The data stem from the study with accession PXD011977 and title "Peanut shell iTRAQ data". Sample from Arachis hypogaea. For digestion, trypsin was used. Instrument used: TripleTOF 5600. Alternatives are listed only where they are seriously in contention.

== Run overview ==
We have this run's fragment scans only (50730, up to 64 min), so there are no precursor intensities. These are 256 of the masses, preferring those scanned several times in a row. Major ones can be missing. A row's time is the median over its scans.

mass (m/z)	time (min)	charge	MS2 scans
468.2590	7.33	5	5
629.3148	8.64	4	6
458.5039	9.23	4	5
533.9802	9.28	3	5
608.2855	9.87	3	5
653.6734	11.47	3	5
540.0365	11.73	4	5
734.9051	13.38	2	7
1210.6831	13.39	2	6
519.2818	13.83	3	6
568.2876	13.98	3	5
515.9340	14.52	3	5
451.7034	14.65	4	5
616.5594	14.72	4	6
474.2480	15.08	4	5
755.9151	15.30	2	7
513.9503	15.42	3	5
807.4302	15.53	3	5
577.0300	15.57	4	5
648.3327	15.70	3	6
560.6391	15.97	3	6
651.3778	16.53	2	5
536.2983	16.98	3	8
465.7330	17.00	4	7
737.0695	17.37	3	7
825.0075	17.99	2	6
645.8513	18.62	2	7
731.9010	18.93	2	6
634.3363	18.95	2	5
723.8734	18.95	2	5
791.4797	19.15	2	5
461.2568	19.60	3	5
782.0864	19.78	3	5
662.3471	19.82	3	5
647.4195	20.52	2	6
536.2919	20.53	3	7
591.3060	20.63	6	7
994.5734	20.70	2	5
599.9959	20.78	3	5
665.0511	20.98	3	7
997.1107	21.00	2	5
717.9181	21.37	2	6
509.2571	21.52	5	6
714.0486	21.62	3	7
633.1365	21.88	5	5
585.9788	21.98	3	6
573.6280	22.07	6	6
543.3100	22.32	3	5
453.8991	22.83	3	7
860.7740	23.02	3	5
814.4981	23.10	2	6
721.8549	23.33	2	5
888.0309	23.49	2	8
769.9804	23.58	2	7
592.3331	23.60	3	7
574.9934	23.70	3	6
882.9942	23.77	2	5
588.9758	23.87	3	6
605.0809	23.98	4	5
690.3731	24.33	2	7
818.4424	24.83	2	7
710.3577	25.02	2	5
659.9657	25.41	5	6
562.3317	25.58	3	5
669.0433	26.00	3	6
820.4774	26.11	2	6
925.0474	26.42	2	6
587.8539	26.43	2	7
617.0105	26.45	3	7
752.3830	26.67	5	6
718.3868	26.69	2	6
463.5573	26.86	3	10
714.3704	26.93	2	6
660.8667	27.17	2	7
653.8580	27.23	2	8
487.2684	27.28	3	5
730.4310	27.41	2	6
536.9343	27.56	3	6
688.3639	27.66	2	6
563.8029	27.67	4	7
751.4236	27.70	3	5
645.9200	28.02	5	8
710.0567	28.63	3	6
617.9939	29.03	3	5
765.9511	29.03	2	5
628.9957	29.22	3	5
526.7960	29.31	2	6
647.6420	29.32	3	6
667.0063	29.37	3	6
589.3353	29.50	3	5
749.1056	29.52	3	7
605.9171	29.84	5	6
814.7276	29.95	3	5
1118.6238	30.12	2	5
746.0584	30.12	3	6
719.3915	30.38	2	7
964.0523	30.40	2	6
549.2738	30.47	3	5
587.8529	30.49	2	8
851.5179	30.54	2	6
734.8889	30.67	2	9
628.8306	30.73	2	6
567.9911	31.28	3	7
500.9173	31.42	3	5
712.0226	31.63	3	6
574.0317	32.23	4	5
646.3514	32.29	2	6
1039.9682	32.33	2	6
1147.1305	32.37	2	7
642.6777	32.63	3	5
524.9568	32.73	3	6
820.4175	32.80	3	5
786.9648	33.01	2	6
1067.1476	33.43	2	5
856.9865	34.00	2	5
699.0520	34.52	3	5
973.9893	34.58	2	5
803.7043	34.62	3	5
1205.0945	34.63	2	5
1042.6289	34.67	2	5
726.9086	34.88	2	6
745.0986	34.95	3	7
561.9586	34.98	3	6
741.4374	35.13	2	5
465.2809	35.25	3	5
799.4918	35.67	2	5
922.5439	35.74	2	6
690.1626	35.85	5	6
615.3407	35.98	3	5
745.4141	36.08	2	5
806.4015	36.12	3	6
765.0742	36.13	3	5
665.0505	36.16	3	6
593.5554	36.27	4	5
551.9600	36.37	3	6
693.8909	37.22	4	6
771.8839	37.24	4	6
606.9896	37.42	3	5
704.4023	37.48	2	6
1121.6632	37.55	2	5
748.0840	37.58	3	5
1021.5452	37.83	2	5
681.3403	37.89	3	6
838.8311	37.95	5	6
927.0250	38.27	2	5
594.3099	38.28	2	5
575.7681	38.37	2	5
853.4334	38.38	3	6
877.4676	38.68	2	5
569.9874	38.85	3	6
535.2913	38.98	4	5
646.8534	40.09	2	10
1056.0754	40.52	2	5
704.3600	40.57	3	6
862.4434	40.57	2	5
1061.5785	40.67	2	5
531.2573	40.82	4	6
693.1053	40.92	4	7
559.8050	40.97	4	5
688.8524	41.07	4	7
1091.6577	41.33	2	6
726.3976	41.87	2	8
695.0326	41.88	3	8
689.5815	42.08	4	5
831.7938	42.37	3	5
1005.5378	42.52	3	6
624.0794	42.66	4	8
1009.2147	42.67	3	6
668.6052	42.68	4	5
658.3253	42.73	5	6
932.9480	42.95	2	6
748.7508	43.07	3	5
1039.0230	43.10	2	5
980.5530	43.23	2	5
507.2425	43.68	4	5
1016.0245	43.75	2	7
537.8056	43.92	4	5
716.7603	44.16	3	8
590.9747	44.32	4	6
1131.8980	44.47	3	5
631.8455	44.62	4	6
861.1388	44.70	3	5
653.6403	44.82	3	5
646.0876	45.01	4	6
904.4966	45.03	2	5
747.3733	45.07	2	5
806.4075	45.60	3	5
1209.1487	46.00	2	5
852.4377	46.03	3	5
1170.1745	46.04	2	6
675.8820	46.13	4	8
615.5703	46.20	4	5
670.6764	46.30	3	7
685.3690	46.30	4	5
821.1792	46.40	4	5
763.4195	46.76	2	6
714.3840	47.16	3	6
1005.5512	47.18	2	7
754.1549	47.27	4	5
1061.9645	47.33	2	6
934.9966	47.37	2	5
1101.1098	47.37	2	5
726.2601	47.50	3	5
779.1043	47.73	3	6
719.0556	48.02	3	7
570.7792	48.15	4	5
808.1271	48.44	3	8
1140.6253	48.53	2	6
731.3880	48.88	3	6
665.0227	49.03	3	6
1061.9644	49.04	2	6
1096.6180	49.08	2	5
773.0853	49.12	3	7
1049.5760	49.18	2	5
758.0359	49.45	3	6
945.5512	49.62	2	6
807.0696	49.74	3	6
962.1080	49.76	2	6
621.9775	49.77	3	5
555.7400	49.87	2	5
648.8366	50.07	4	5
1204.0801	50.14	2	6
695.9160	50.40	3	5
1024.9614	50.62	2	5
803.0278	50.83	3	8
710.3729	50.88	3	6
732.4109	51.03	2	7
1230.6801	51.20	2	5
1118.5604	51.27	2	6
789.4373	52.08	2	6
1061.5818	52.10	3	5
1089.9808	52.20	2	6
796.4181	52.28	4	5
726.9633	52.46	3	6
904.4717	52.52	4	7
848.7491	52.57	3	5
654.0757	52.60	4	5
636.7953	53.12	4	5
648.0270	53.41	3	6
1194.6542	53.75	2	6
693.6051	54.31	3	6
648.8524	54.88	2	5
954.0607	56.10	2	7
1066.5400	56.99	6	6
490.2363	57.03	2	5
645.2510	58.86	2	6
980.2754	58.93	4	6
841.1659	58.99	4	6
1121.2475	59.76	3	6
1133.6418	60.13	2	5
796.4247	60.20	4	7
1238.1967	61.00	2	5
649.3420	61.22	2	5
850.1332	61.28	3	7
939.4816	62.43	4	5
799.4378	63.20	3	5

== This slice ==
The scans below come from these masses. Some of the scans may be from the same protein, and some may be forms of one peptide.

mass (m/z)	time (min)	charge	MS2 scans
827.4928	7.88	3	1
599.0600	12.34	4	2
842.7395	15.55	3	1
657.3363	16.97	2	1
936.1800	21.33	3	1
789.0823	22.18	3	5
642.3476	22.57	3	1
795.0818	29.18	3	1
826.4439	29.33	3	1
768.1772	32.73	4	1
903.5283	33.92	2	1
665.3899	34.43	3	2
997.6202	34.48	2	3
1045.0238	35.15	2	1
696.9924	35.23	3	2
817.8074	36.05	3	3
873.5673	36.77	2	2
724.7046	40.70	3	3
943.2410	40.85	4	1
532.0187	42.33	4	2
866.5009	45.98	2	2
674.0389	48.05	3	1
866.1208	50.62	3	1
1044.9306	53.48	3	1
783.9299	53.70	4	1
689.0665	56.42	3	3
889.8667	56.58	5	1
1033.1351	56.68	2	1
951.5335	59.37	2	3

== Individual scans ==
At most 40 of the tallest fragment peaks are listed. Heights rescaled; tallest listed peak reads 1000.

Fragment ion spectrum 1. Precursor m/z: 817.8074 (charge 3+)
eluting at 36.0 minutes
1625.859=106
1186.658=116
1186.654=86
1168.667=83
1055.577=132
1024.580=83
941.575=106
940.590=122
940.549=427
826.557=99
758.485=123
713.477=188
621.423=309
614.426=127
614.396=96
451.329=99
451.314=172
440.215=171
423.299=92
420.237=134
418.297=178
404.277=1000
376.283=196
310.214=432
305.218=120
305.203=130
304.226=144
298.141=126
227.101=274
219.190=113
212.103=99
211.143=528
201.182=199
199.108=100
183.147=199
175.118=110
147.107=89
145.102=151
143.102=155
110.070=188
Putative IDs:
#1 [iTRAQ8plex]-VPLVIPEVNPEAMHGIK[iTRAQ8plex]	0.99
Source protein: aspartate-semialdehyde dehydrogenase (Ahy_A03g010781, A0A445DNJ6)
Fragment matches:
* 451.314 = y1
* 621.423 = y3
* 758.485 = y4
* 1186.654 = y8
* 1625.859 = y12
* 1024.580 = y16++
* 404.277 = b1
* 614.426 = b3
* 713.477 = b4
* 826.557 = b5
* 1168.667 = y8-H2O
* 376.283 = a1
* 298.141 = internal-PEA
* 310.214 = internal-PLV
* 423.299 = internal-PLVI
* 440.215 = internal-PEVN
* 110.070 = imm. H

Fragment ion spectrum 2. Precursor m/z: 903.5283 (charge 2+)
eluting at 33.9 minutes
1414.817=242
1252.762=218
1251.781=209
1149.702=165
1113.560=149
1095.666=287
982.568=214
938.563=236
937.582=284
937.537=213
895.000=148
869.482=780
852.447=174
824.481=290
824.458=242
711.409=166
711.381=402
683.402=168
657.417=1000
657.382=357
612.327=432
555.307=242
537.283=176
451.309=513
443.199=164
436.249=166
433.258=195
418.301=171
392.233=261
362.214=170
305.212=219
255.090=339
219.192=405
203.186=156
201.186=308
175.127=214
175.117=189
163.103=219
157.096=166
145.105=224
Putative IDs:
#1 [iTRAQ8plex]-SYGVLIPDQGIALR	0.99
Source protein: thioredoxin-dependent peroxiredoxin (Ahy_A02g005667, A0A445E7Y2)
Fragment matches:
* 175.117 = y1
* 657.417 = y6
* 869.482 = y8
* 982.568 = y9
* 1095.666 = y10
* 1414.817 = y13
* 555.307 = b2
* 612.327 = b3
* 711.409 = b4
* 824.481 = b5
* 937.582 = b6
* 852.447 = y8-NH3
* 683.402 = a4
* 895.000 = p-NH3++
* 157.096 = internal-GV
* 305.212 = cleaved tag

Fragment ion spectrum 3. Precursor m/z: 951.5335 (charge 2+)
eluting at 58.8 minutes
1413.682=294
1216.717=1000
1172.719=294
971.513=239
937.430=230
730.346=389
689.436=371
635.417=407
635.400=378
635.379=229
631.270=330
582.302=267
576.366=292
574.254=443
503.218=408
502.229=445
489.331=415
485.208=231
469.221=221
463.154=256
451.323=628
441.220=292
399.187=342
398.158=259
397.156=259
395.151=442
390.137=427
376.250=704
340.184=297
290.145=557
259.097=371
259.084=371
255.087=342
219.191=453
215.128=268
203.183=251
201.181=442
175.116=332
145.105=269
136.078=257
Putative IDs:
#1 [iTRAQ8plex]-ALSILEQLVEPDDR	0.99
Source protein: Tetratricopeptide SHNi-TPR domain-containing protein (Ahy_B05g079494, A0A444Z9Z4)
Fragment matches:
* 175.116 = y1
* 290.145 = y2
* 502.229 = y4
* 631.270 = y5
* 730.346 = y6
* 376.250 = b1
* 489.331 = b2
* 576.366 = b3
* 689.436 = b4
* 1172.719 = b8
* 485.208 = y4-NH3

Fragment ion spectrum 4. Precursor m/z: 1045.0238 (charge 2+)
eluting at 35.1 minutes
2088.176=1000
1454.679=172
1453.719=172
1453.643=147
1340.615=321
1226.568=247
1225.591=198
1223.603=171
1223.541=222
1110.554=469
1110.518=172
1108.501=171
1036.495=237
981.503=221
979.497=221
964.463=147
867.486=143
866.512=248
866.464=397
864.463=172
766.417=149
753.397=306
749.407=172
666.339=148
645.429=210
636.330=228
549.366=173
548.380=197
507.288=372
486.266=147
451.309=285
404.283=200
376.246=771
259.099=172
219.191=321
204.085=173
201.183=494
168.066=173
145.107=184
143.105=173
Putative IDs:
#1 [iTRAQ8plex]-AMELDDEDISYLTNR	0.99
Source protein: STI1 domain-containing protein (Ahy_B01g053858, A0A445ASP6)
Fragment matches:
* 753.397 = y6
* 866.464 = y7
* 981.503 = y8
* 1110.554 = y9
* 1225.591 = y10
* 1340.615 = y11
* 376.246 = b1
* 507.288 = b2
* 636.330 = b3
* 749.407 = b4
* 1108.501 = b7
* 1223.541 = b8
* 486.266 = y4-NH3
* 964.463 = y8-NH3
* 1036.495 = p-NH3++

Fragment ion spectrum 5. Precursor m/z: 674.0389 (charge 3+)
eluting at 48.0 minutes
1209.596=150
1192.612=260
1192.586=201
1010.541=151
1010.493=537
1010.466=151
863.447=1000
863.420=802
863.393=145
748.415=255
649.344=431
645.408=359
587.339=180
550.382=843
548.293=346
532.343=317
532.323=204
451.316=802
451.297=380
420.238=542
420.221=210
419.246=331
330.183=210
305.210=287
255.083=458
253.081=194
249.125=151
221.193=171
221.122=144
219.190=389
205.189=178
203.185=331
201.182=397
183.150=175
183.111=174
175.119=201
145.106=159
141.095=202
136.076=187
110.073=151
Putative IDs:
#1 [iTRAQ8plex]-DQTVDFVTFLVK[iTRAQ8plex]	0.99
Source protein: Vacuolar membrane protease (Ahy_B09g099045, A0A444XSU3)
Fragment matches:
* 451.316 = y1
* 550.382 = y2
* 420.238 = b1
* 548.293 = b2
* 649.344 = b3
* 748.415 = b4
* 863.447 = b5
* 1010.493 = b6
* 1192.612 = b8-H2O
* 305.210 = cleaved tag

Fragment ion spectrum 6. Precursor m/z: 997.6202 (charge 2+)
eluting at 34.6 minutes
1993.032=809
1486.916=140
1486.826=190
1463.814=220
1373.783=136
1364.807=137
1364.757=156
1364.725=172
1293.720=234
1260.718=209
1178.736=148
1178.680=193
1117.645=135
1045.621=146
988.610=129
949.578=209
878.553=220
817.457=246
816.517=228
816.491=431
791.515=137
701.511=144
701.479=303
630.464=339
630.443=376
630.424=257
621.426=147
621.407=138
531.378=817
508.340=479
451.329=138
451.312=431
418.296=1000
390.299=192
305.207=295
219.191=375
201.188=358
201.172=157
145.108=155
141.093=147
Putative IDs:
#1 [iTRAQ8plex]-LLVADTQAGSLIGK[iTRAQ8plex]	0.99
Source protein: K Homology domain-containing protein (Ahy_A02g008888, A0A445EFN7)
Fragment matches:
* 451.312 = y1
* 508.340 = y2
* 621.426 = y3
* 878.553 = y6
* 949.578 = y7
* 1178.680 = y9
* 1293.720 = y10
* 1364.757 = y11
* 1463.814 = y12
* 418.296 = b1
* 531.378 = b2
* 630.443 = b3
* 701.479 = b4
* 816.517 = b5
* 1045.621 = b7
* 1260.718 = b10
* 1373.783 = b11
* 390.299 = a1
* 988.610 = p-H2O++

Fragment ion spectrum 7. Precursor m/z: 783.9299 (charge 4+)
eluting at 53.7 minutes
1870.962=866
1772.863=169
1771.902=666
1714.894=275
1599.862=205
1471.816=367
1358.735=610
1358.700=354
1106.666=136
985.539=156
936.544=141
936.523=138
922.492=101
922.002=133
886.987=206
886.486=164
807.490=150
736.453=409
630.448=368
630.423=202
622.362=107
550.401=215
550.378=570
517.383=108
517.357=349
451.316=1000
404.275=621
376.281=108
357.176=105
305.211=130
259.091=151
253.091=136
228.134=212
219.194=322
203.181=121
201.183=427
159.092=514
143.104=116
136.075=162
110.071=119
Putative IDs:
#1 [iTRAQ8plex]-VLLYQGQHDIQDGVVQVEAWVK[iTRAQ8plex]	0.99
Source protein: Carboxypeptidase (Ahy_B04g070117, A0A444ZEZ9)
Fragment matches:
* 451.316 = y1
* 550.378 = y2
* 736.453 = y3
* 807.490 = y4
* 936.544 = y5
* 404.275 = b1
* 517.357 = b2
* 630.448 = b3
* 1106.666 = b7
* 622.362 = b8++
* 1358.735 = b9
* 1471.816 = b10
* 1599.862 = b11
* 1714.894 = b12
* 1771.902 = b13
* 1870.962 = b14
* 985.539 = b15++
* 936.523 = y14-H2O++
* 376.281 = a1
* 228.134 = internal-VQ
* 253.091 = internal-HD
* 357.176 = internal-DIQ
* 110.071 = imm. H
* 136.075 = imm. Y
* 159.092 = imm. W
* 305.211 = cleaved tag

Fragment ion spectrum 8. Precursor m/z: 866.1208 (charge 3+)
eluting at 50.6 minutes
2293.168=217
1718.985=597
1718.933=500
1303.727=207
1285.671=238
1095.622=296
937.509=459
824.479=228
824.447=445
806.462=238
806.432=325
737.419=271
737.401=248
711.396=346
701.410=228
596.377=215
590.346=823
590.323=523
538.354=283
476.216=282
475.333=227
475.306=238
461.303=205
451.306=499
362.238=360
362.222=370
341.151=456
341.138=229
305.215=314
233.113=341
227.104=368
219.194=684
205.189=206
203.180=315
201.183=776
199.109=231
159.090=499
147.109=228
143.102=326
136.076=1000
Putative IDs:
#1 [iTRAQ8plex]-GIDFSLWYK[iTRAQ8plex]PENYAADV	0.90
Source protein: Inositol-1-monophosphatase (Ahy_B03g066265, A0A445A3U1)
Fragment matches:
* 233.113 = y2
* 362.238 = b1
* 590.346 = b3
* 737.419 = b4
* 824.447 = b5
* 1718.985 = b9
* 2293.168 = b14
* 806.432 = b5-H2O
* 136.076 = imm. Y
* 159.090 = imm. W
* 305.215 = cleaved tag

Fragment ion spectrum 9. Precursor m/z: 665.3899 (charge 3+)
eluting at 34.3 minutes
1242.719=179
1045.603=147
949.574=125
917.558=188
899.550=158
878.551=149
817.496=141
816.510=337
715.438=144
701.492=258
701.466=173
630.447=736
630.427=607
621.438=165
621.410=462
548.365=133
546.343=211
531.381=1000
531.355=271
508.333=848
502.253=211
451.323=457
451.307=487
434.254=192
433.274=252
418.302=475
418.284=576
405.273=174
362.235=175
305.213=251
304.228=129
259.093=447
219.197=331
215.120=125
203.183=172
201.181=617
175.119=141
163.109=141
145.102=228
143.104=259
The same neutral mass as scan 6, at another charge and at about the same time. Shared peaks include scan 6's b2, b3, b4, b5, b7, y1, y2 and y6.
Putative IDs:
#1 [iTRAQ8plex]-LLVADTQAGSLIGK[iTRAQ8plex]	0.99
Source protein: K Homology domain-containing protein (Ahy_A02g008888, A0A445EFN7)
Fragment matches:
* 451.323 = y1
* 508.333 = y2
* 878.551 = y6
* 418.302 = b1
* 531.381 = b2
* 630.447 = b3
* 701.492 = b4
* 816.510 = b5
* 917.558 = b6
* 1045.603 = b7
* 899.550 = b6-H2O
* 1242.719 = b10-H2O
* 305.213 = cleaved tag

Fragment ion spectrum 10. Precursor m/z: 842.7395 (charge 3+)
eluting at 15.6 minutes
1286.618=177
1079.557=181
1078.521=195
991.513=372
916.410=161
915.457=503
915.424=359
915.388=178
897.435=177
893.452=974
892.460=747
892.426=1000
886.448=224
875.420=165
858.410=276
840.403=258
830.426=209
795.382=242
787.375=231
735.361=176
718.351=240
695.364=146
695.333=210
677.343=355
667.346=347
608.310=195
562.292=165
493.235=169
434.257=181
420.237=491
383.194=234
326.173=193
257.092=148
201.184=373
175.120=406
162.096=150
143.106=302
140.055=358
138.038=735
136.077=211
Putative IDs:
#1 [iTRAQ8plex]-WGEHWHIERVWDERMR	0.65
Source protein: Uncharacterized protein (Ahy_B07g088924, A0A444YFX0), if the peptide is right
Fragment matches:
* 175.120 = y1
* 892.426 = y6
* 695.364 = y10++
* 677.343 = b3

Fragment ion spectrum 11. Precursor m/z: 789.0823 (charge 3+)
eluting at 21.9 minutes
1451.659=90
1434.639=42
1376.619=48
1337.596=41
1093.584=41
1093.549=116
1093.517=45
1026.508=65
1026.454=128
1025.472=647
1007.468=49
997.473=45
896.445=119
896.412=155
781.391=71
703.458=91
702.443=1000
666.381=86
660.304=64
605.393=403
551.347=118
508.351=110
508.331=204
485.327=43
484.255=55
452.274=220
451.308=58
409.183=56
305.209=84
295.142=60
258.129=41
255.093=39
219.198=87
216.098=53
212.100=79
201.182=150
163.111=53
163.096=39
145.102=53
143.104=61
Putative IDs:
#1 [iTRAQ8plex]-FVDDDEPNTGGVIPPGK[iTRAQ8plex]	0.99
Source protein: Photosystem II 22 kDa protein, chloroplastic (Ahy_Scaffold5g107771, A0A444WQ52)
Fragment matches:
* 508.331 = y2
* 605.393 = y3
* 702.443 = y4
* 452.274 = b1
* 551.347 = b2
* 666.381 = b3
* 781.391 = b4
* 896.445 = b5
* 1025.472 = b6
* 1337.596 = b9
* 1451.659 = b11
* 1007.468 = b6-H2O
* 1376.619 = b10-H2O
* 1434.639 = b11-NH3
* 997.473 = a6
* 216.098 = internal-NT

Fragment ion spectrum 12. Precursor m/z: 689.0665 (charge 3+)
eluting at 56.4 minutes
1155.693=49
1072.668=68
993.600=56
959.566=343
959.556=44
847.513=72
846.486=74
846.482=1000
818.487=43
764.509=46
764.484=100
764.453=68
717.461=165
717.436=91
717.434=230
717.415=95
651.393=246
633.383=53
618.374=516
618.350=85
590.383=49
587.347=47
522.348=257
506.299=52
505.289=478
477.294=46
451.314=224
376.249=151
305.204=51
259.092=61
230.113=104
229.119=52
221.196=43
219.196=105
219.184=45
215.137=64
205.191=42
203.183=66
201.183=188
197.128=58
Putative IDs:
#1 [iTRAQ8plex]-AEIVELITQLEAK[iTRAQ8plex]	0.99
Source protein: Plastid lipid-associated protein/fibrillin conserved domain-containing protein (Ahy_A04g021162, A0A445DJV5)
Fragment matches:
* 451.314 = y1
* 522.348 = y2
* 651.393 = y3
* 764.484 = y4
* 993.600 = y6
* 376.249 = b1
* 505.289 = b2
* 618.374 = b3
* 717.436 = b4
* 846.486 = b5
* 959.566 = b6
* 1072.668 = b7
* 633.383 = y3-H2O
* 1155.693 = b8-H2O
* 477.294 = a2
* 590.383 = a3
* 818.487 = a5
* 197.128 = internal-IT-H2O
* 215.137 = internal-IT
* 229.119 = internal-VE
* 230.113 = internal-TQ

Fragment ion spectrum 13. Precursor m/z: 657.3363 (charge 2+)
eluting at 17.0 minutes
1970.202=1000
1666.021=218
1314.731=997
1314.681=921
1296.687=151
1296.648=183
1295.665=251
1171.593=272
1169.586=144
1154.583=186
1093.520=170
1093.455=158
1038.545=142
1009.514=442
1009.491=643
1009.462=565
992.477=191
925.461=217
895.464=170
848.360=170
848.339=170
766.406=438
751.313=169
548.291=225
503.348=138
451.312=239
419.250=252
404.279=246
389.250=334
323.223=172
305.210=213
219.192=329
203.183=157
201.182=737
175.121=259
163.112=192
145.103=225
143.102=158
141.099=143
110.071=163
Putative IDs:
#1 [iTRAQ8plex]-NEFTELTR	0.99
Source protein: Dipeptidylpeptidase IV N-terminal domain-containing protein (Ahy_A08g038268, A0A445BT13)
Fragment matches:
* 175.121 = y1
* 389.250 = y3
* 766.406 = y6
* 895.464 = y7
* 419.250 = b1
* 548.291 = b2
* 925.461 = b5
* 1038.545 = b6

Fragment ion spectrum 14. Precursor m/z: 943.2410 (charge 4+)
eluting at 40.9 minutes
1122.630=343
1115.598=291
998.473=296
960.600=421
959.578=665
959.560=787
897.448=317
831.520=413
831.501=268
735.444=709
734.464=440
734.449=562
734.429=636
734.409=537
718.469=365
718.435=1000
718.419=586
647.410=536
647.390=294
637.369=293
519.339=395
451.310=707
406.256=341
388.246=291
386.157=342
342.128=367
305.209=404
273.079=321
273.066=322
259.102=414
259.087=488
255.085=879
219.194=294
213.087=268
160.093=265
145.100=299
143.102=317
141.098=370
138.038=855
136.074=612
Putative IDs:
#1 [iTRAQ8plex]-TLQALQYVQENPDEVC[Carbamidomethyl]PAGWK[iTRAQ8plex]PGEK[iTRAQ8plex]	0.90
Source protein: thioredoxin-dependent peroxiredoxin (Ahy_A02g005667, A0A445E7Y2)
Fragment matches:
* 451.310 = y1
* 637.369 = y3
* 734.429 = y4
* 406.256 = b1
* 519.339 = b2
* 647.410 = b3
* 718.435 = b4
* 831.520 = b5
* 959.578 = b6
* 1122.630 = b7
* 342.128 = internal-PDE
* 136.074 = imm. Y
* 305.209 = cleaved tag

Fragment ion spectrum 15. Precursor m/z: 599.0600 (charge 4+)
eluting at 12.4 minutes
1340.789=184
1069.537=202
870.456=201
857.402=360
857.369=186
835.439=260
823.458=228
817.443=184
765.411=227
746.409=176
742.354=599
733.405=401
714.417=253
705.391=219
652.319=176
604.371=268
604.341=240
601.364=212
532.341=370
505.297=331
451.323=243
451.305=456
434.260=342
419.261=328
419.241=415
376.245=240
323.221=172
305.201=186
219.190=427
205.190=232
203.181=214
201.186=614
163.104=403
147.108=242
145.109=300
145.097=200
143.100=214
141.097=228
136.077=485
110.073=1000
Putative IDs:
#1 [iTRAQ8plex]-VQADPLDFLPEGFVERTR	0.60
Source protein: UDP-glycosyltransferases domain-containing protein (Ahy_B04g073250, A0A444ZPY6), if the peptide is right
Fragment matches:
* 532.341 = b2

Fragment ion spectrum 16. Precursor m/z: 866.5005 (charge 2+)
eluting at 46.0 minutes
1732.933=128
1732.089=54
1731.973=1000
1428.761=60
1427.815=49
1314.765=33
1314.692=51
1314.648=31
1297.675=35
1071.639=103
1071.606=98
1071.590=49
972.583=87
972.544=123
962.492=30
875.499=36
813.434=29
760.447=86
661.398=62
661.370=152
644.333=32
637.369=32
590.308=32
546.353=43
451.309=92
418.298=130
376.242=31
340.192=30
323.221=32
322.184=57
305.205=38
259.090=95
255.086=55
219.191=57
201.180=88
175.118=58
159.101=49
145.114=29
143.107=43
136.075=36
Putative IDs:
#1 [iTRAQ8plex]-LQDVPTLPLEFR	0.99
Source protein: ABC-type xenobiotic transporter (Ahy_A04g020807, A0A445DIM0)
Fragment matches:
* 175.118 = y1
* 322.184 = y2
* 875.499 = y7
* 972.544 = y8
* 1071.606 = y9
* 1314.692 = y11
* 418.298 = b1
* 546.353 = b2
* 661.370 = b3
* 760.447 = b4
* 1071.639 = b7
* 644.333 = y5-NH3
* 1297.675 = y11-NH3

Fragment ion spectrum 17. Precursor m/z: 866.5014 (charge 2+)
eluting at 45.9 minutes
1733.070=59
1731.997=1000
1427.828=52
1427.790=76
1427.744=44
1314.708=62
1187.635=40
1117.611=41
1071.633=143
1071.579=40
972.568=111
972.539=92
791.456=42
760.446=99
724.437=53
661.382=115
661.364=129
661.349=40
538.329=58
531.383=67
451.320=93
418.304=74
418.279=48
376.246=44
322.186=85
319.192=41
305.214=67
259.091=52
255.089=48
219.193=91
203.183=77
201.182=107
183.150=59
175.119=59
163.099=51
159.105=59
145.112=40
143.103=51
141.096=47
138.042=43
Same precursor as scan 16 and at about the same time. Shared peaks include that scan's b1, b3, b4, b7, y1, y2, y8 and y11.
Putative IDs:
#1 [iTRAQ8plex]-LQDVPTLPLEFR	0.99
Source protein: ABC-type xenobiotic transporter (Ahy_A04g020807, A0A445DIM0)
Fragment matches:
* 175.119 = y1
* 322.186 = y2
* 661.364 = y5
* 972.539 = y8
* 1314.708 = y11
* 418.304 = b1
* 661.382 = b3
* 760.446 = b4
* 1071.633 = b7
* 1731.997 = p
* 305.214 = cleaved tag

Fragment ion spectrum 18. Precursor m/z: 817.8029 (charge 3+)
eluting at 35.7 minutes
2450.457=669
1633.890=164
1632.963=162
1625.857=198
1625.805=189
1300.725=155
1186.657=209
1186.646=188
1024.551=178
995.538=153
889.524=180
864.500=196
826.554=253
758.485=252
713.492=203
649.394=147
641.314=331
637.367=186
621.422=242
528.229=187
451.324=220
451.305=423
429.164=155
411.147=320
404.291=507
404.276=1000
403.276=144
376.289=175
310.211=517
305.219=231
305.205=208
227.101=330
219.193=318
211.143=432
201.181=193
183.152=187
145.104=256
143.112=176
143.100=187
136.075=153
Same precursor as scan 1 and at about the same time. The peaks in common include that scan's b1, b4, b5, y1, y3, y4, y8 and y12.
Putative IDs:
#1 [iTRAQ8plex]-VPLVIPEVNPEAMHGIK[iTRAQ8plex]	0.99
Source protein: aspartate-semialdehyde dehydrogenase (Ahy_A03g010781, A0A445DNJ6)
Fragment matches:
* 451.324 = y1
* 621.422 = y3
* 758.485 = y4
* 889.524 = y5
* 1186.657 = y8
* 1625.857 = y12
* 404.276 = b1
* 713.492 = b4
* 826.554 = b5
* 376.289 = a1
* 310.211 = internal-PLV
* 649.394 = internal-PLVIPE

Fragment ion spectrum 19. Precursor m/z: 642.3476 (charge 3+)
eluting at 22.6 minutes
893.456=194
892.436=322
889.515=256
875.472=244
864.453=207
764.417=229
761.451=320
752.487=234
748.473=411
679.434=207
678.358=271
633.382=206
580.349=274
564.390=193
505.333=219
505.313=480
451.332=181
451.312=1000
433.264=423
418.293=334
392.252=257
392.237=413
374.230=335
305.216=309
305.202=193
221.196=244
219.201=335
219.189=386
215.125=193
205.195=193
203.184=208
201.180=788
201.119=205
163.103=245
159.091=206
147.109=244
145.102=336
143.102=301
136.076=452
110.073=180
Putative IDs:
#1 [iTRAQ8plex]-SLQQQLEDVEK[iTRAQ8plex]	0.99
Source protein: Jacalin-type lectin domain-containing protein (Ahy_B04g073188, A0A444ZPU9)
Fragment matches:
* 451.312 = y1
* 580.349 = y2
* 679.434 = y3
* 392.252 = b1
* 505.333 = b2
* 633.382 = b3
* 761.451 = b4
* 889.515 = b5
* 305.216 = cleaved tag

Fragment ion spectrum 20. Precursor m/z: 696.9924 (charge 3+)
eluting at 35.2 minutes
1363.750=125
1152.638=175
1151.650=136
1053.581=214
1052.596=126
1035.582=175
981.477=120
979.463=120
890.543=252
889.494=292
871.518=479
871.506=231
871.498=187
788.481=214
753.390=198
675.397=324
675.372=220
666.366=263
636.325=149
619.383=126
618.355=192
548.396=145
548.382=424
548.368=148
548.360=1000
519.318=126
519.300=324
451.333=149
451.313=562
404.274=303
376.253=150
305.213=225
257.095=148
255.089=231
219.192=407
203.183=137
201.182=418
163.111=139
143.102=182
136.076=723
The same neutral mass as scan 4, at another charge and at about the same time. Shared peaks include that scan's b1, b3 and y6.
Putative IDs:
#1 [iTRAQ8plex]-AMELDDEDISYLTNR	0.90
Source protein: STI1 domain-containing protein (Ahy_B01g053858, A0A445ASP6)
Fragment matches:
* 666.366 = y5
* 753.390 = y6
* 376.253 = b1
* 636.325 = b3
* 979.463 = b6
* 136.076 = imm. Y
* 305.213 = cleaved tag

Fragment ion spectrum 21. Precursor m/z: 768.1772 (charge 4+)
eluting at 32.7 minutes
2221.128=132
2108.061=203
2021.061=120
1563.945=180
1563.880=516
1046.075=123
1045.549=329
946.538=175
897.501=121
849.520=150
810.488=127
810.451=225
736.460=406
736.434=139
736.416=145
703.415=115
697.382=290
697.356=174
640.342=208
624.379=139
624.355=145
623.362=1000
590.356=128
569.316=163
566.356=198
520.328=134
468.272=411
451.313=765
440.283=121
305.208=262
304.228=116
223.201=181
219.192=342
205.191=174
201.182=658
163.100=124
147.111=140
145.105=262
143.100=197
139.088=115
Putative IDs:
#1 [iTRAQ8plex]-YTAGISFSK[iTRAQ8plex]PDSSASIILGDK[iTRAQ8plex]	0.99
Source protein: Mitochondrial outer membrane protein porin (Ahy_B05g079689, A0A444ZAL2)
Fragment matches:
* 451.313 = y1
* 566.356 = y2
* 623.362 = y3
* 736.460 = y4
* 849.520 = y5
* 468.272 = b1
* 569.316 = b2
* 640.342 = b3
* 697.382 = b4
* 810.451 = b5
* 897.501 = b6
* 1563.880 = b9
* 2021.061 = b14
* 2108.061 = b15
* 1045.549 = b15-H2O++
* 440.283 = a1
* 305.208 = cleaved tag

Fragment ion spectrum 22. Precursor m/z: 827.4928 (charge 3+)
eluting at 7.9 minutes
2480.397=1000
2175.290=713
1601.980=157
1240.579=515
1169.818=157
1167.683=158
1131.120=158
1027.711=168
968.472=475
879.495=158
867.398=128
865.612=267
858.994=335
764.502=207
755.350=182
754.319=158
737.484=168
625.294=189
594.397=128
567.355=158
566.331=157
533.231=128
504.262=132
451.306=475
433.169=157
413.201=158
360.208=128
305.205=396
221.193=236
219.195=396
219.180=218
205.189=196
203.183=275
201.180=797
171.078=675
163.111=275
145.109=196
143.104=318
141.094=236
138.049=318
Putative IDs:
#1 [iTRAQ8plex]-K[iTRAQ8plex]K[iTRAQ8plex]PYGDDVVDK[iTRAQ8plex]	0.90
Source protein: Carboxypeptidase (Ahy_B04g070117, A0A444ZEZ9)
Fragment matches:
* 879.495 = y5
* 1169.818 = b2
* 1601.980 = b6
* 858.994 = b7++

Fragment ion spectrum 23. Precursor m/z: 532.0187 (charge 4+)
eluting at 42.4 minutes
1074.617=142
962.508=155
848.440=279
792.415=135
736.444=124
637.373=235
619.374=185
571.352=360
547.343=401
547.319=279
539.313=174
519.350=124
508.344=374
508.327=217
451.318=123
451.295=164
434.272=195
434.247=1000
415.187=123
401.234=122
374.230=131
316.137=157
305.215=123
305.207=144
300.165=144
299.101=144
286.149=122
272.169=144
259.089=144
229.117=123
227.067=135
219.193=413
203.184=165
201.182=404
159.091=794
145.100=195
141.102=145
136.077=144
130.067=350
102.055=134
Putative IDs: unknown

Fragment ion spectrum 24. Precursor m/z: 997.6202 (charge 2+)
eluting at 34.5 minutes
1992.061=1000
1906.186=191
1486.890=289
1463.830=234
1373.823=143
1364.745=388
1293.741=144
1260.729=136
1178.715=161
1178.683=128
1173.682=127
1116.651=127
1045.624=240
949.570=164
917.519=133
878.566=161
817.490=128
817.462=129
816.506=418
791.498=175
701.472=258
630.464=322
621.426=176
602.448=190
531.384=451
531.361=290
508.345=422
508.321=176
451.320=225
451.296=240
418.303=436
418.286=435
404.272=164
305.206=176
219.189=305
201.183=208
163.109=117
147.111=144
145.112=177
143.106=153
The same precursor as scan 6 and at about the same time. The peaks in common include scan 6's b7, b10, y1, y2, y3, y6, y10 and y12.
Putative IDs:
#1 [iTRAQ8plex]-LLVADTQAGSLIGK[iTRAQ8plex]	0.99
Source protein: K Homology domain-containing protein (Ahy_A02g008888, A0A445EFN7)
Fragment matches:
* 451.320 = y1
* 508.345 = y2
* 621.426 = y3
* 878.566 = y6
* 1178.715 = y9
* 1293.741 = y10
* 1463.830 = y12
* 418.303 = b1
* 531.384 = b2
* 630.464 = b3
* 816.506 = b5
* 1045.624 = b7
* 1116.651 = b8
* 1173.682 = b9
* 1260.729 = b10
* 1373.823 = b11
* 1486.890 = b12
* 602.448 = a3

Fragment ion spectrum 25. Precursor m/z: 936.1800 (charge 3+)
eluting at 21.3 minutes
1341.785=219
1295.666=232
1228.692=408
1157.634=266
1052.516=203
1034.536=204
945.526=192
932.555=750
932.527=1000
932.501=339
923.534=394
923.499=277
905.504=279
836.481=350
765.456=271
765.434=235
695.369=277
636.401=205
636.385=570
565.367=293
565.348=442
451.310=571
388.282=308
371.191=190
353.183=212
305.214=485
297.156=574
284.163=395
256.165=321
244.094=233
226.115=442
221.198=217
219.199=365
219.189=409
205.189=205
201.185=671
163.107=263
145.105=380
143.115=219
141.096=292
Putative IDs:
#1 [Acetyl]-AGLSEK[iTRAQ8plex]PQALGIDQESAEANK[iTRAQ8plex]	0.99
Source protein: Pantothenate kinase 2 (Ahy_B10g105304, A0A444X7N7)
Fragment matches:
* 451.310 = y1
* 565.367 = y2
* 636.401 = y3
* 765.434 = y4
* 836.481 = y5
* 923.499 = y6
* 284.163 = b3
* 371.191 = b4
* 932.527 = b6
* 1157.634 = b8
* 1228.692 = b9
* 1341.785 = b10
* 905.504 = y6-H2O
* 1034.536 = y7-H2O
* 353.183 = b4-H2O
* 256.165 = a3
* 297.156 = internal-PQA
* 305.214 = cleaved tag

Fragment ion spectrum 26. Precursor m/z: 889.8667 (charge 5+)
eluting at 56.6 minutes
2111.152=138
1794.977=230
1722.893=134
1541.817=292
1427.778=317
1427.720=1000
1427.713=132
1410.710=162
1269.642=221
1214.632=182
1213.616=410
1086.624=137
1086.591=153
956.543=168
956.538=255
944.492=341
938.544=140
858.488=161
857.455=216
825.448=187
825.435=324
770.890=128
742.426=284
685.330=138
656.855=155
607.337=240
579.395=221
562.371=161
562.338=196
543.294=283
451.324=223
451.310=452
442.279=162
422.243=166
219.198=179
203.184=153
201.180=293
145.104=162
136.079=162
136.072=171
Putative IDs:
#1 [iTRAQ8plex]-HSVNTIEQVDILSALADVALEREDFETSLSDYQK[iTRAQ8plex] with an M+1 precursor	0.65
#2 [iTRAQ8plex]-HSVNTIEQ[Deamidated]VDILSALADVALEREDFETSLSDYQK[iTRAQ8plex]	0.20
The extra dalton could be deamidation or an isotope peak.
Source protein: Tetratricopeptide SHNi-TPR domain-containing protein (Ahy_B05g079494, A0A444Z9Z4)
Fragment matches, taking the likeliest candidate:
* 451.324 = y1
* 857.455 = y4
* 944.492 = y5
* 442.279 = b1
* 742.426 = b4
* 422.243 = b5++
* 956.543 = b6
* 543.294 = b7++
* 607.337 = b8++
* 656.855 = b9++
* 1427.720 = b10
* 2111.152 = b17
* 825.448 = b5-H2O
* 938.544 = b6-H2O
* 1410.710 = b10-NH3
* 1794.977 = b14-NH3

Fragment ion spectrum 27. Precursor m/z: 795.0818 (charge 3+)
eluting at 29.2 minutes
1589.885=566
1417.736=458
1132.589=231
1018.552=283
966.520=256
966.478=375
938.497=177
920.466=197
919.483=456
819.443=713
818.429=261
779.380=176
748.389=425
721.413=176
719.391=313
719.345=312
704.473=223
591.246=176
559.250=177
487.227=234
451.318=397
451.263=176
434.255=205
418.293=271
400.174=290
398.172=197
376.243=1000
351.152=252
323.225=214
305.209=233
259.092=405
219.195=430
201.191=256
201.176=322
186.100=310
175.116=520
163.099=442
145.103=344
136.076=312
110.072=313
Putative IDs:
#1 [iTRAQ8plex]-APSMGAFPSTNVTVGTSLADR	0.90
Source protein: CTLH domain-containing protein (Ahy_A01g001235, A0A445EMG6)
Fragment matches:
* 175.116 = y1
* 818.429 = y8
* 919.483 = y9
* 1018.552 = y10
* 1132.589 = y11
* 1417.736 = y14
* 376.243 = b1
* 748.389 = b5
* 819.443 = b6
* 966.520 = b7
* 938.497 = a7
* 305.209 = cleaved tag

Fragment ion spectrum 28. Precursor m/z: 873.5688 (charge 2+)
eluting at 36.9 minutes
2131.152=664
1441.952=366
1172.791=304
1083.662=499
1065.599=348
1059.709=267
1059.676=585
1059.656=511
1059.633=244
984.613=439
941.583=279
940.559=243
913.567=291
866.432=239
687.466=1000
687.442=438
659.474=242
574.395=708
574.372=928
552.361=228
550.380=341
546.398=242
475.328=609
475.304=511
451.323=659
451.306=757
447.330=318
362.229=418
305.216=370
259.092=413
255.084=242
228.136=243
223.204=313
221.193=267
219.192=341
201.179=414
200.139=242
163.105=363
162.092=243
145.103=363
Putative IDs:
#1 [iTRAQ8plex]-GLVLPEAVLVK[iTRAQ8plex]	0.99
Source protein: 60S ribosomal export protein NMD3 (Ahy_A03g011276, A0A445DQ92)
Fragment matches:
* 451.323 = y1
* 550.380 = y2
* 1059.676 = y7
* 362.229 = b1
* 574.395 = b3
* 687.466 = b4
* 913.567 = b6
* 984.613 = b7
* 1083.662 = b8
* 447.330 = a2
* 546.398 = a3
* 659.474 = a4

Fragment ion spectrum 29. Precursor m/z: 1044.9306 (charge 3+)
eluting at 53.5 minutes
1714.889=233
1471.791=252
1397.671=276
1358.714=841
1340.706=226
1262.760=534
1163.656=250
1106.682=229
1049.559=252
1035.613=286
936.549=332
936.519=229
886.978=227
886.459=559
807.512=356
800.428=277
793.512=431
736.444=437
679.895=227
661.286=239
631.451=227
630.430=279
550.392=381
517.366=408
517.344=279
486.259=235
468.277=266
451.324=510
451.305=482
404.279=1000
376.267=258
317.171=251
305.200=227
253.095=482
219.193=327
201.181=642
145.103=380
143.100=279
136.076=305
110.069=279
Same neutral mass as scan 7, in a different charge state and at about the same time. Shared peaks include that scan's b1, b2, b9, b12, y1 and y5.
Putative IDs:
#1 [iTRAQ8plex]-VLLYQGQHDIQDGVVQVEAWVK[iTRAQ8plex]	0.99
Source protein: Carboxypeptidase (Ahy_B04g070117, A0A444ZEZ9)
Fragment matches:
* 451.324 = y1
* 550.392 = y2
* 807.512 = y4
* 936.549 = y5
* 1035.613 = y6
* 1163.656 = y7
* 1262.760 = y8
* 404.279 = b1
* 517.366 = b2
* 793.512 = b4
* 1358.714 = b9
* 800.428 = b11++
* 1714.889 = b12
* 886.459 = b13++
* 1049.559 = b16++
* 936.519 = y14-H2O++
* 1340.706 = b9-H2O
* 253.095 = internal-HD
* 110.069 = imm. H
* 136.076 = imm. Y

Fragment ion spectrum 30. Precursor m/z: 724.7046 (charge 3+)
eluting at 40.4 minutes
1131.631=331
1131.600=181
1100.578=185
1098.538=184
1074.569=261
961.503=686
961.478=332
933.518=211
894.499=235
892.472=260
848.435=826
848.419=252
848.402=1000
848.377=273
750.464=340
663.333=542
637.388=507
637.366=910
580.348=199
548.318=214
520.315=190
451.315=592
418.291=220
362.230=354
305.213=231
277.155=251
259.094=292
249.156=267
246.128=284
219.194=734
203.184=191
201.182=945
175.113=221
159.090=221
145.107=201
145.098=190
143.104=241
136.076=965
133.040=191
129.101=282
Putative IDs:
#1 [iTRAQ8plex]-GWDQGLLGMC[Carbamidomethyl]LGEK[iTRAQ8plex]	0.99
Source protein: peptidylprolyl isomerase (Ahy_A04g019837, A0A445DGQ0)
Fragment matches:
* 451.315 = y1
* 580.348 = y2
* 637.388 = y3
* 750.464 = y4
* 1098.538 = y7
* 362.230 = b1
* 548.318 = b2
* 663.333 = b3
* 848.419 = b5
* 961.503 = b6
* 1074.569 = b7
* 1131.600 = b8
* 892.472 = y5-H2O
* 520.315 = a2
* 159.090 = imm. W
* 305.213 = cleaved tag

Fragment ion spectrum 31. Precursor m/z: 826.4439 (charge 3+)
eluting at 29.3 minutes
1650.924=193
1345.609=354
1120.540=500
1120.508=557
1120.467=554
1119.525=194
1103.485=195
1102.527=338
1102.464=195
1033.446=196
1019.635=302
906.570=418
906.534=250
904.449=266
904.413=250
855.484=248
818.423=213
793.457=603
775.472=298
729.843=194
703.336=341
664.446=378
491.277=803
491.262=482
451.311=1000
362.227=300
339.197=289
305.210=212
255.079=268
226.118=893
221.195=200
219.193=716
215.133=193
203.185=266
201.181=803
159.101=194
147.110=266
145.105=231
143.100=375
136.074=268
Putative IDs:
#1 [iTRAQ8plex]-GEPNSN[Deamidated]ESPQLLLENVK[iTRAQ8plex]	0.60
#2 [iTRAQ8plex]-GEPN[Deamidated]SNESPQLLLENVK[iTRAQ8plex]	0.35
Same sequence; the site is what is uncertain.
Source protein: Dipeptidylpeptidase IV N-terminal domain-containing protein (Ahy_A08g038268, A0A445BT13)
Fragment matches, taking the likeliest candidate:
* 451.311 = y1
* 793.457 = y4
* 906.570 = y5
* 1019.635 = y6
* 362.227 = b1
* 491.277 = b2
* 904.449 = b6
* 1120.508 = b8
* 1345.609 = b10
* 775.472 = y4-H2O
* 1103.485 = b8-NH3
* 305.210 = cleaved tag

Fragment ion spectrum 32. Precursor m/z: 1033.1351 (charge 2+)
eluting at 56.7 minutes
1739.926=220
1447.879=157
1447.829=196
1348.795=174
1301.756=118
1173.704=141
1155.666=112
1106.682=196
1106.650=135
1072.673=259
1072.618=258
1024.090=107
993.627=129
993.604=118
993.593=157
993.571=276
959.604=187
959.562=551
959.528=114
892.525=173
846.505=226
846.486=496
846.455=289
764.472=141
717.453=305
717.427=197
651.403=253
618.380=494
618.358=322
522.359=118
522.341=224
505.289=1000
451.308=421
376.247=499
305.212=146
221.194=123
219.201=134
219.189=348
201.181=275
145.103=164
The same neutral mass as scan 12, in a different charge state and at about the same time. Recurring here: scan 12's b4, b5, b6, b7, y2, y3, y4 and y6.
Putative IDs:
#1 [iTRAQ8plex]-AEIVELITQLEAK[iTRAQ8plex]	0.99
Source protein: Plastid lipid-associated protein/fibrillin conserved domain-containing protein (Ahy_A04g021162, A0A445DJV5)
Fragment matches:
* 522.359 = y2
* 651.403 = y3
* 764.472 = y4
* 892.525 = y5
* 993.593 = y6
* 1106.682 = y7
* 1348.795 = y9
* 1447.879 = y10
* 376.247 = b1
* 505.289 = b2
* 618.380 = b3
* 717.453 = b4
* 846.486 = b5
* 959.562 = b6
* 1072.673 = b7
* 1173.704 = b8
* 1301.756 = b9
* 305.212 = cleaved tag

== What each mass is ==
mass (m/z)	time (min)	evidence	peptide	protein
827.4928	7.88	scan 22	[iTRAQ8plex]-K[iTRAQ8plex]K[iTRAQ8plex]PYGDDVVDK[iTRAQ8plex]	Carboxypeptidase (A0A444ZEZ9)
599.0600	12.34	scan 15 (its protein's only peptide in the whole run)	[iTRAQ8plex]-VQADPLDFLPEGFVERTR (uncertain)	UDP-glycosyltransferases domain-containing protein (A0A444ZPY6), if the peptide is right (rests on one peptide)
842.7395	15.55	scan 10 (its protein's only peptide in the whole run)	[iTRAQ8plex]-WGEHWHIERVWDERMR (uncertain)	Uncharacterized protein (A0A444YFX0), if the peptide is right (rests on one peptide)
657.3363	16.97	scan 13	[iTRAQ8plex]-NEFTELTR	Dipeptidylpeptidase IV N-terminal domain-containing protein (A0A445BT13)
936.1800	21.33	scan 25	[Acetyl]-AGLSEK[iTRAQ8plex]PQALGIDQESAEANK[iTRAQ8plex]	Pantothenate kinase 2 (A0A444X7N7)
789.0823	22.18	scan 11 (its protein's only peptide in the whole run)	[iTRAQ8plex]-FVDDDEPNTGGVIPPGK[iTRAQ8plex]	Photosystem II 22 kDa protein, chloroplastic (A0A444WQ52) (rests on one peptide)
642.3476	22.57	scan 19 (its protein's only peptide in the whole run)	[iTRAQ8plex]-SLQQQLEDVEK[iTRAQ8plex]	Jacalin-type lectin domain-containing protein (A0A444ZPU9) (rests on one peptide)
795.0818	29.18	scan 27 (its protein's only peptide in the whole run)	[iTRAQ8plex]-APSMGAFPSTNVTVGTSLADR	CTLH domain-containing protein (A0A445EMG6) (rests on one peptide)
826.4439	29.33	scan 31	[iTRAQ8plex]-GEPNSN[Deamidated]ESPQLLLENVK[iTRAQ8plex] (site uncertain)	Dipeptidylpeptidase IV N-terminal domain-containing protein (A0A445BT13)
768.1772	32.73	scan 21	[iTRAQ8plex]-YTAGISFSK[iTRAQ8plex]PDSSASIILGDK[iTRAQ8plex]	Mitochondrial outer membrane protein porin (A0A444ZAL2)
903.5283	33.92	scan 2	[iTRAQ8plex]-SYGVLIPDQGIALR	thioredoxin-dependent peroxiredoxin (A0A445E7Y2)
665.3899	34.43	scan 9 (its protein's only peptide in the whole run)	[iTRAQ8plex]-LLVADTQAGSLIGK[iTRAQ8plex]	K Homology domain-containing protein (A0A445EFN7) (rests on one peptide)
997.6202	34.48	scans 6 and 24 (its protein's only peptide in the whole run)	[iTRAQ8plex]-LLVADTQAGSLIGK[iTRAQ8plex]	K Homology domain-containing protein (A0A445EFN7) (rests on one peptide)
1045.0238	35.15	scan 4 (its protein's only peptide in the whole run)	[iTRAQ8plex]-AMELDDEDISYLTNR	STI1 domain-containing protein (A0A445ASP6) (rests on one peptide)
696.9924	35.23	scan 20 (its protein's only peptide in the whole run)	[iTRAQ8plex]-AMELDDEDISYLTNR	STI1 domain-containing protein (A0A445ASP6) (rests on one peptide)
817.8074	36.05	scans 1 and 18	[iTRAQ8plex]-VPLVIPEVNPEAMHGIK[iTRAQ8plex]	aspartate-semialdehyde dehydrogenase (A0A445DNJ6)
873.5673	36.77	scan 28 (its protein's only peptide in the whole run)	[iTRAQ8plex]-GLVLPEAVLVK[iTRAQ8plex]	60S ribosomal export protein NMD3 (A0A445DQ92) (rests on one peptide)
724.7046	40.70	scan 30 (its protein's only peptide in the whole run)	[iTRAQ8plex]-GWDQGLLGMC[Carbamidomethyl]LGEK[iTRAQ8plex]	peptidylprolyl isomerase (A0A445DGQ0) (rests on one peptide)
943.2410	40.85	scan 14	[iTRAQ8plex]-TLQALQYVQENPDEVC[Carbamidomethyl]PAGWK[iTRAQ8plex]PGEK[iTRAQ8plex]	thioredoxin-dependent peroxiredoxin (A0A445E7Y2)
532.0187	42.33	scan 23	unknown	-
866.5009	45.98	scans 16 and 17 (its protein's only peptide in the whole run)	[iTRAQ8plex]-LQDVPTLPLEFR	ABC-type xenobiotic transporter (A0A445DIM0) (rests on one peptide)
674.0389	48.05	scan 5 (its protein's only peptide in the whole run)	[iTRAQ8plex]-DQTVDFVTFLVK[iTRAQ8plex]	Vacuolar membrane protease (A0A444XSU3) (rests on one peptide)
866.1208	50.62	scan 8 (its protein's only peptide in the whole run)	[iTRAQ8plex]-GIDFSLWYK[iTRAQ8plex]PENYAADV	Inositol-1-monophosphatase (A0A445A3U1) (rests on one peptide)
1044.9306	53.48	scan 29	[iTRAQ8plex]-VLLYQGQHDIQDGVVQVEAWVK[iTRAQ8plex]	Carboxypeptidase (A0A444ZEZ9)
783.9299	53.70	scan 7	[iTRAQ8plex]-VLLYQGQHDIQDGVVQVEAWVK[iTRAQ8plex]	Carboxypeptidase (A0A444ZEZ9)
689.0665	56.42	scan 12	[iTRAQ8plex]-AEIVELITQLEAK[iTRAQ8plex]	Plastid lipid-associated protein/fibrillin conserved domain-containing protein (A0A445DJV5)
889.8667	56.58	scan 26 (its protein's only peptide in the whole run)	[iTRAQ8plex]-HSVNTIEQVDILSALADVALEREDFETSLSDYQK[iTRAQ8plex] with an M+1 precursor (uncertain)	Tetratricopeptide SHNi-TPR domain-containing protein (A0A444Z9Z4) (rests on one peptide)
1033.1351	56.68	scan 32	[iTRAQ8plex]-AEIVELITQLEAK[iTRAQ8plex]	Plastid lipid-associated protein/fibrillin conserved domain-containing protein (A0A445DJV5)
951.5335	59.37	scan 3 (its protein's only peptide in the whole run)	[iTRAQ8plex]-ALSILEQLVEPDDR	Tetratricopeptide SHNi-TPR domain-containing protein (A0A444Z9Z4) (rests on one peptide)

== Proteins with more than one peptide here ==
- Scans 2 and 14: 2 peptides of thioredoxin-dependent peroxiredoxin (Ahy_A02g005667, A0A445E7Y2). These scans cover residues 184-197 and 228-252 of its 268 residues.
- Scans 3 and 26: 2 peptides of Tetratricopeptide SHNi-TPR domain-containing protein (Ahy_B05g079494, A0A444Z9Z4). These scans cover residues 240-287 of its 516 residues.
- Scans 7, 22 and 29: 2 peptides of Carboxypeptidase (Ahy_B04g070117, A0A444ZEZ9). These scans cover residues 285-295 and 347-368 of its 450 residues.
- Scans 13 and 31: 2 peptides of Dipeptidylpeptidase IV N-terminal domain-containing protein (Ahy_A08g038268, A0A445BT13). These scans cover residues 345-352 and 379-395 of its 703 residues.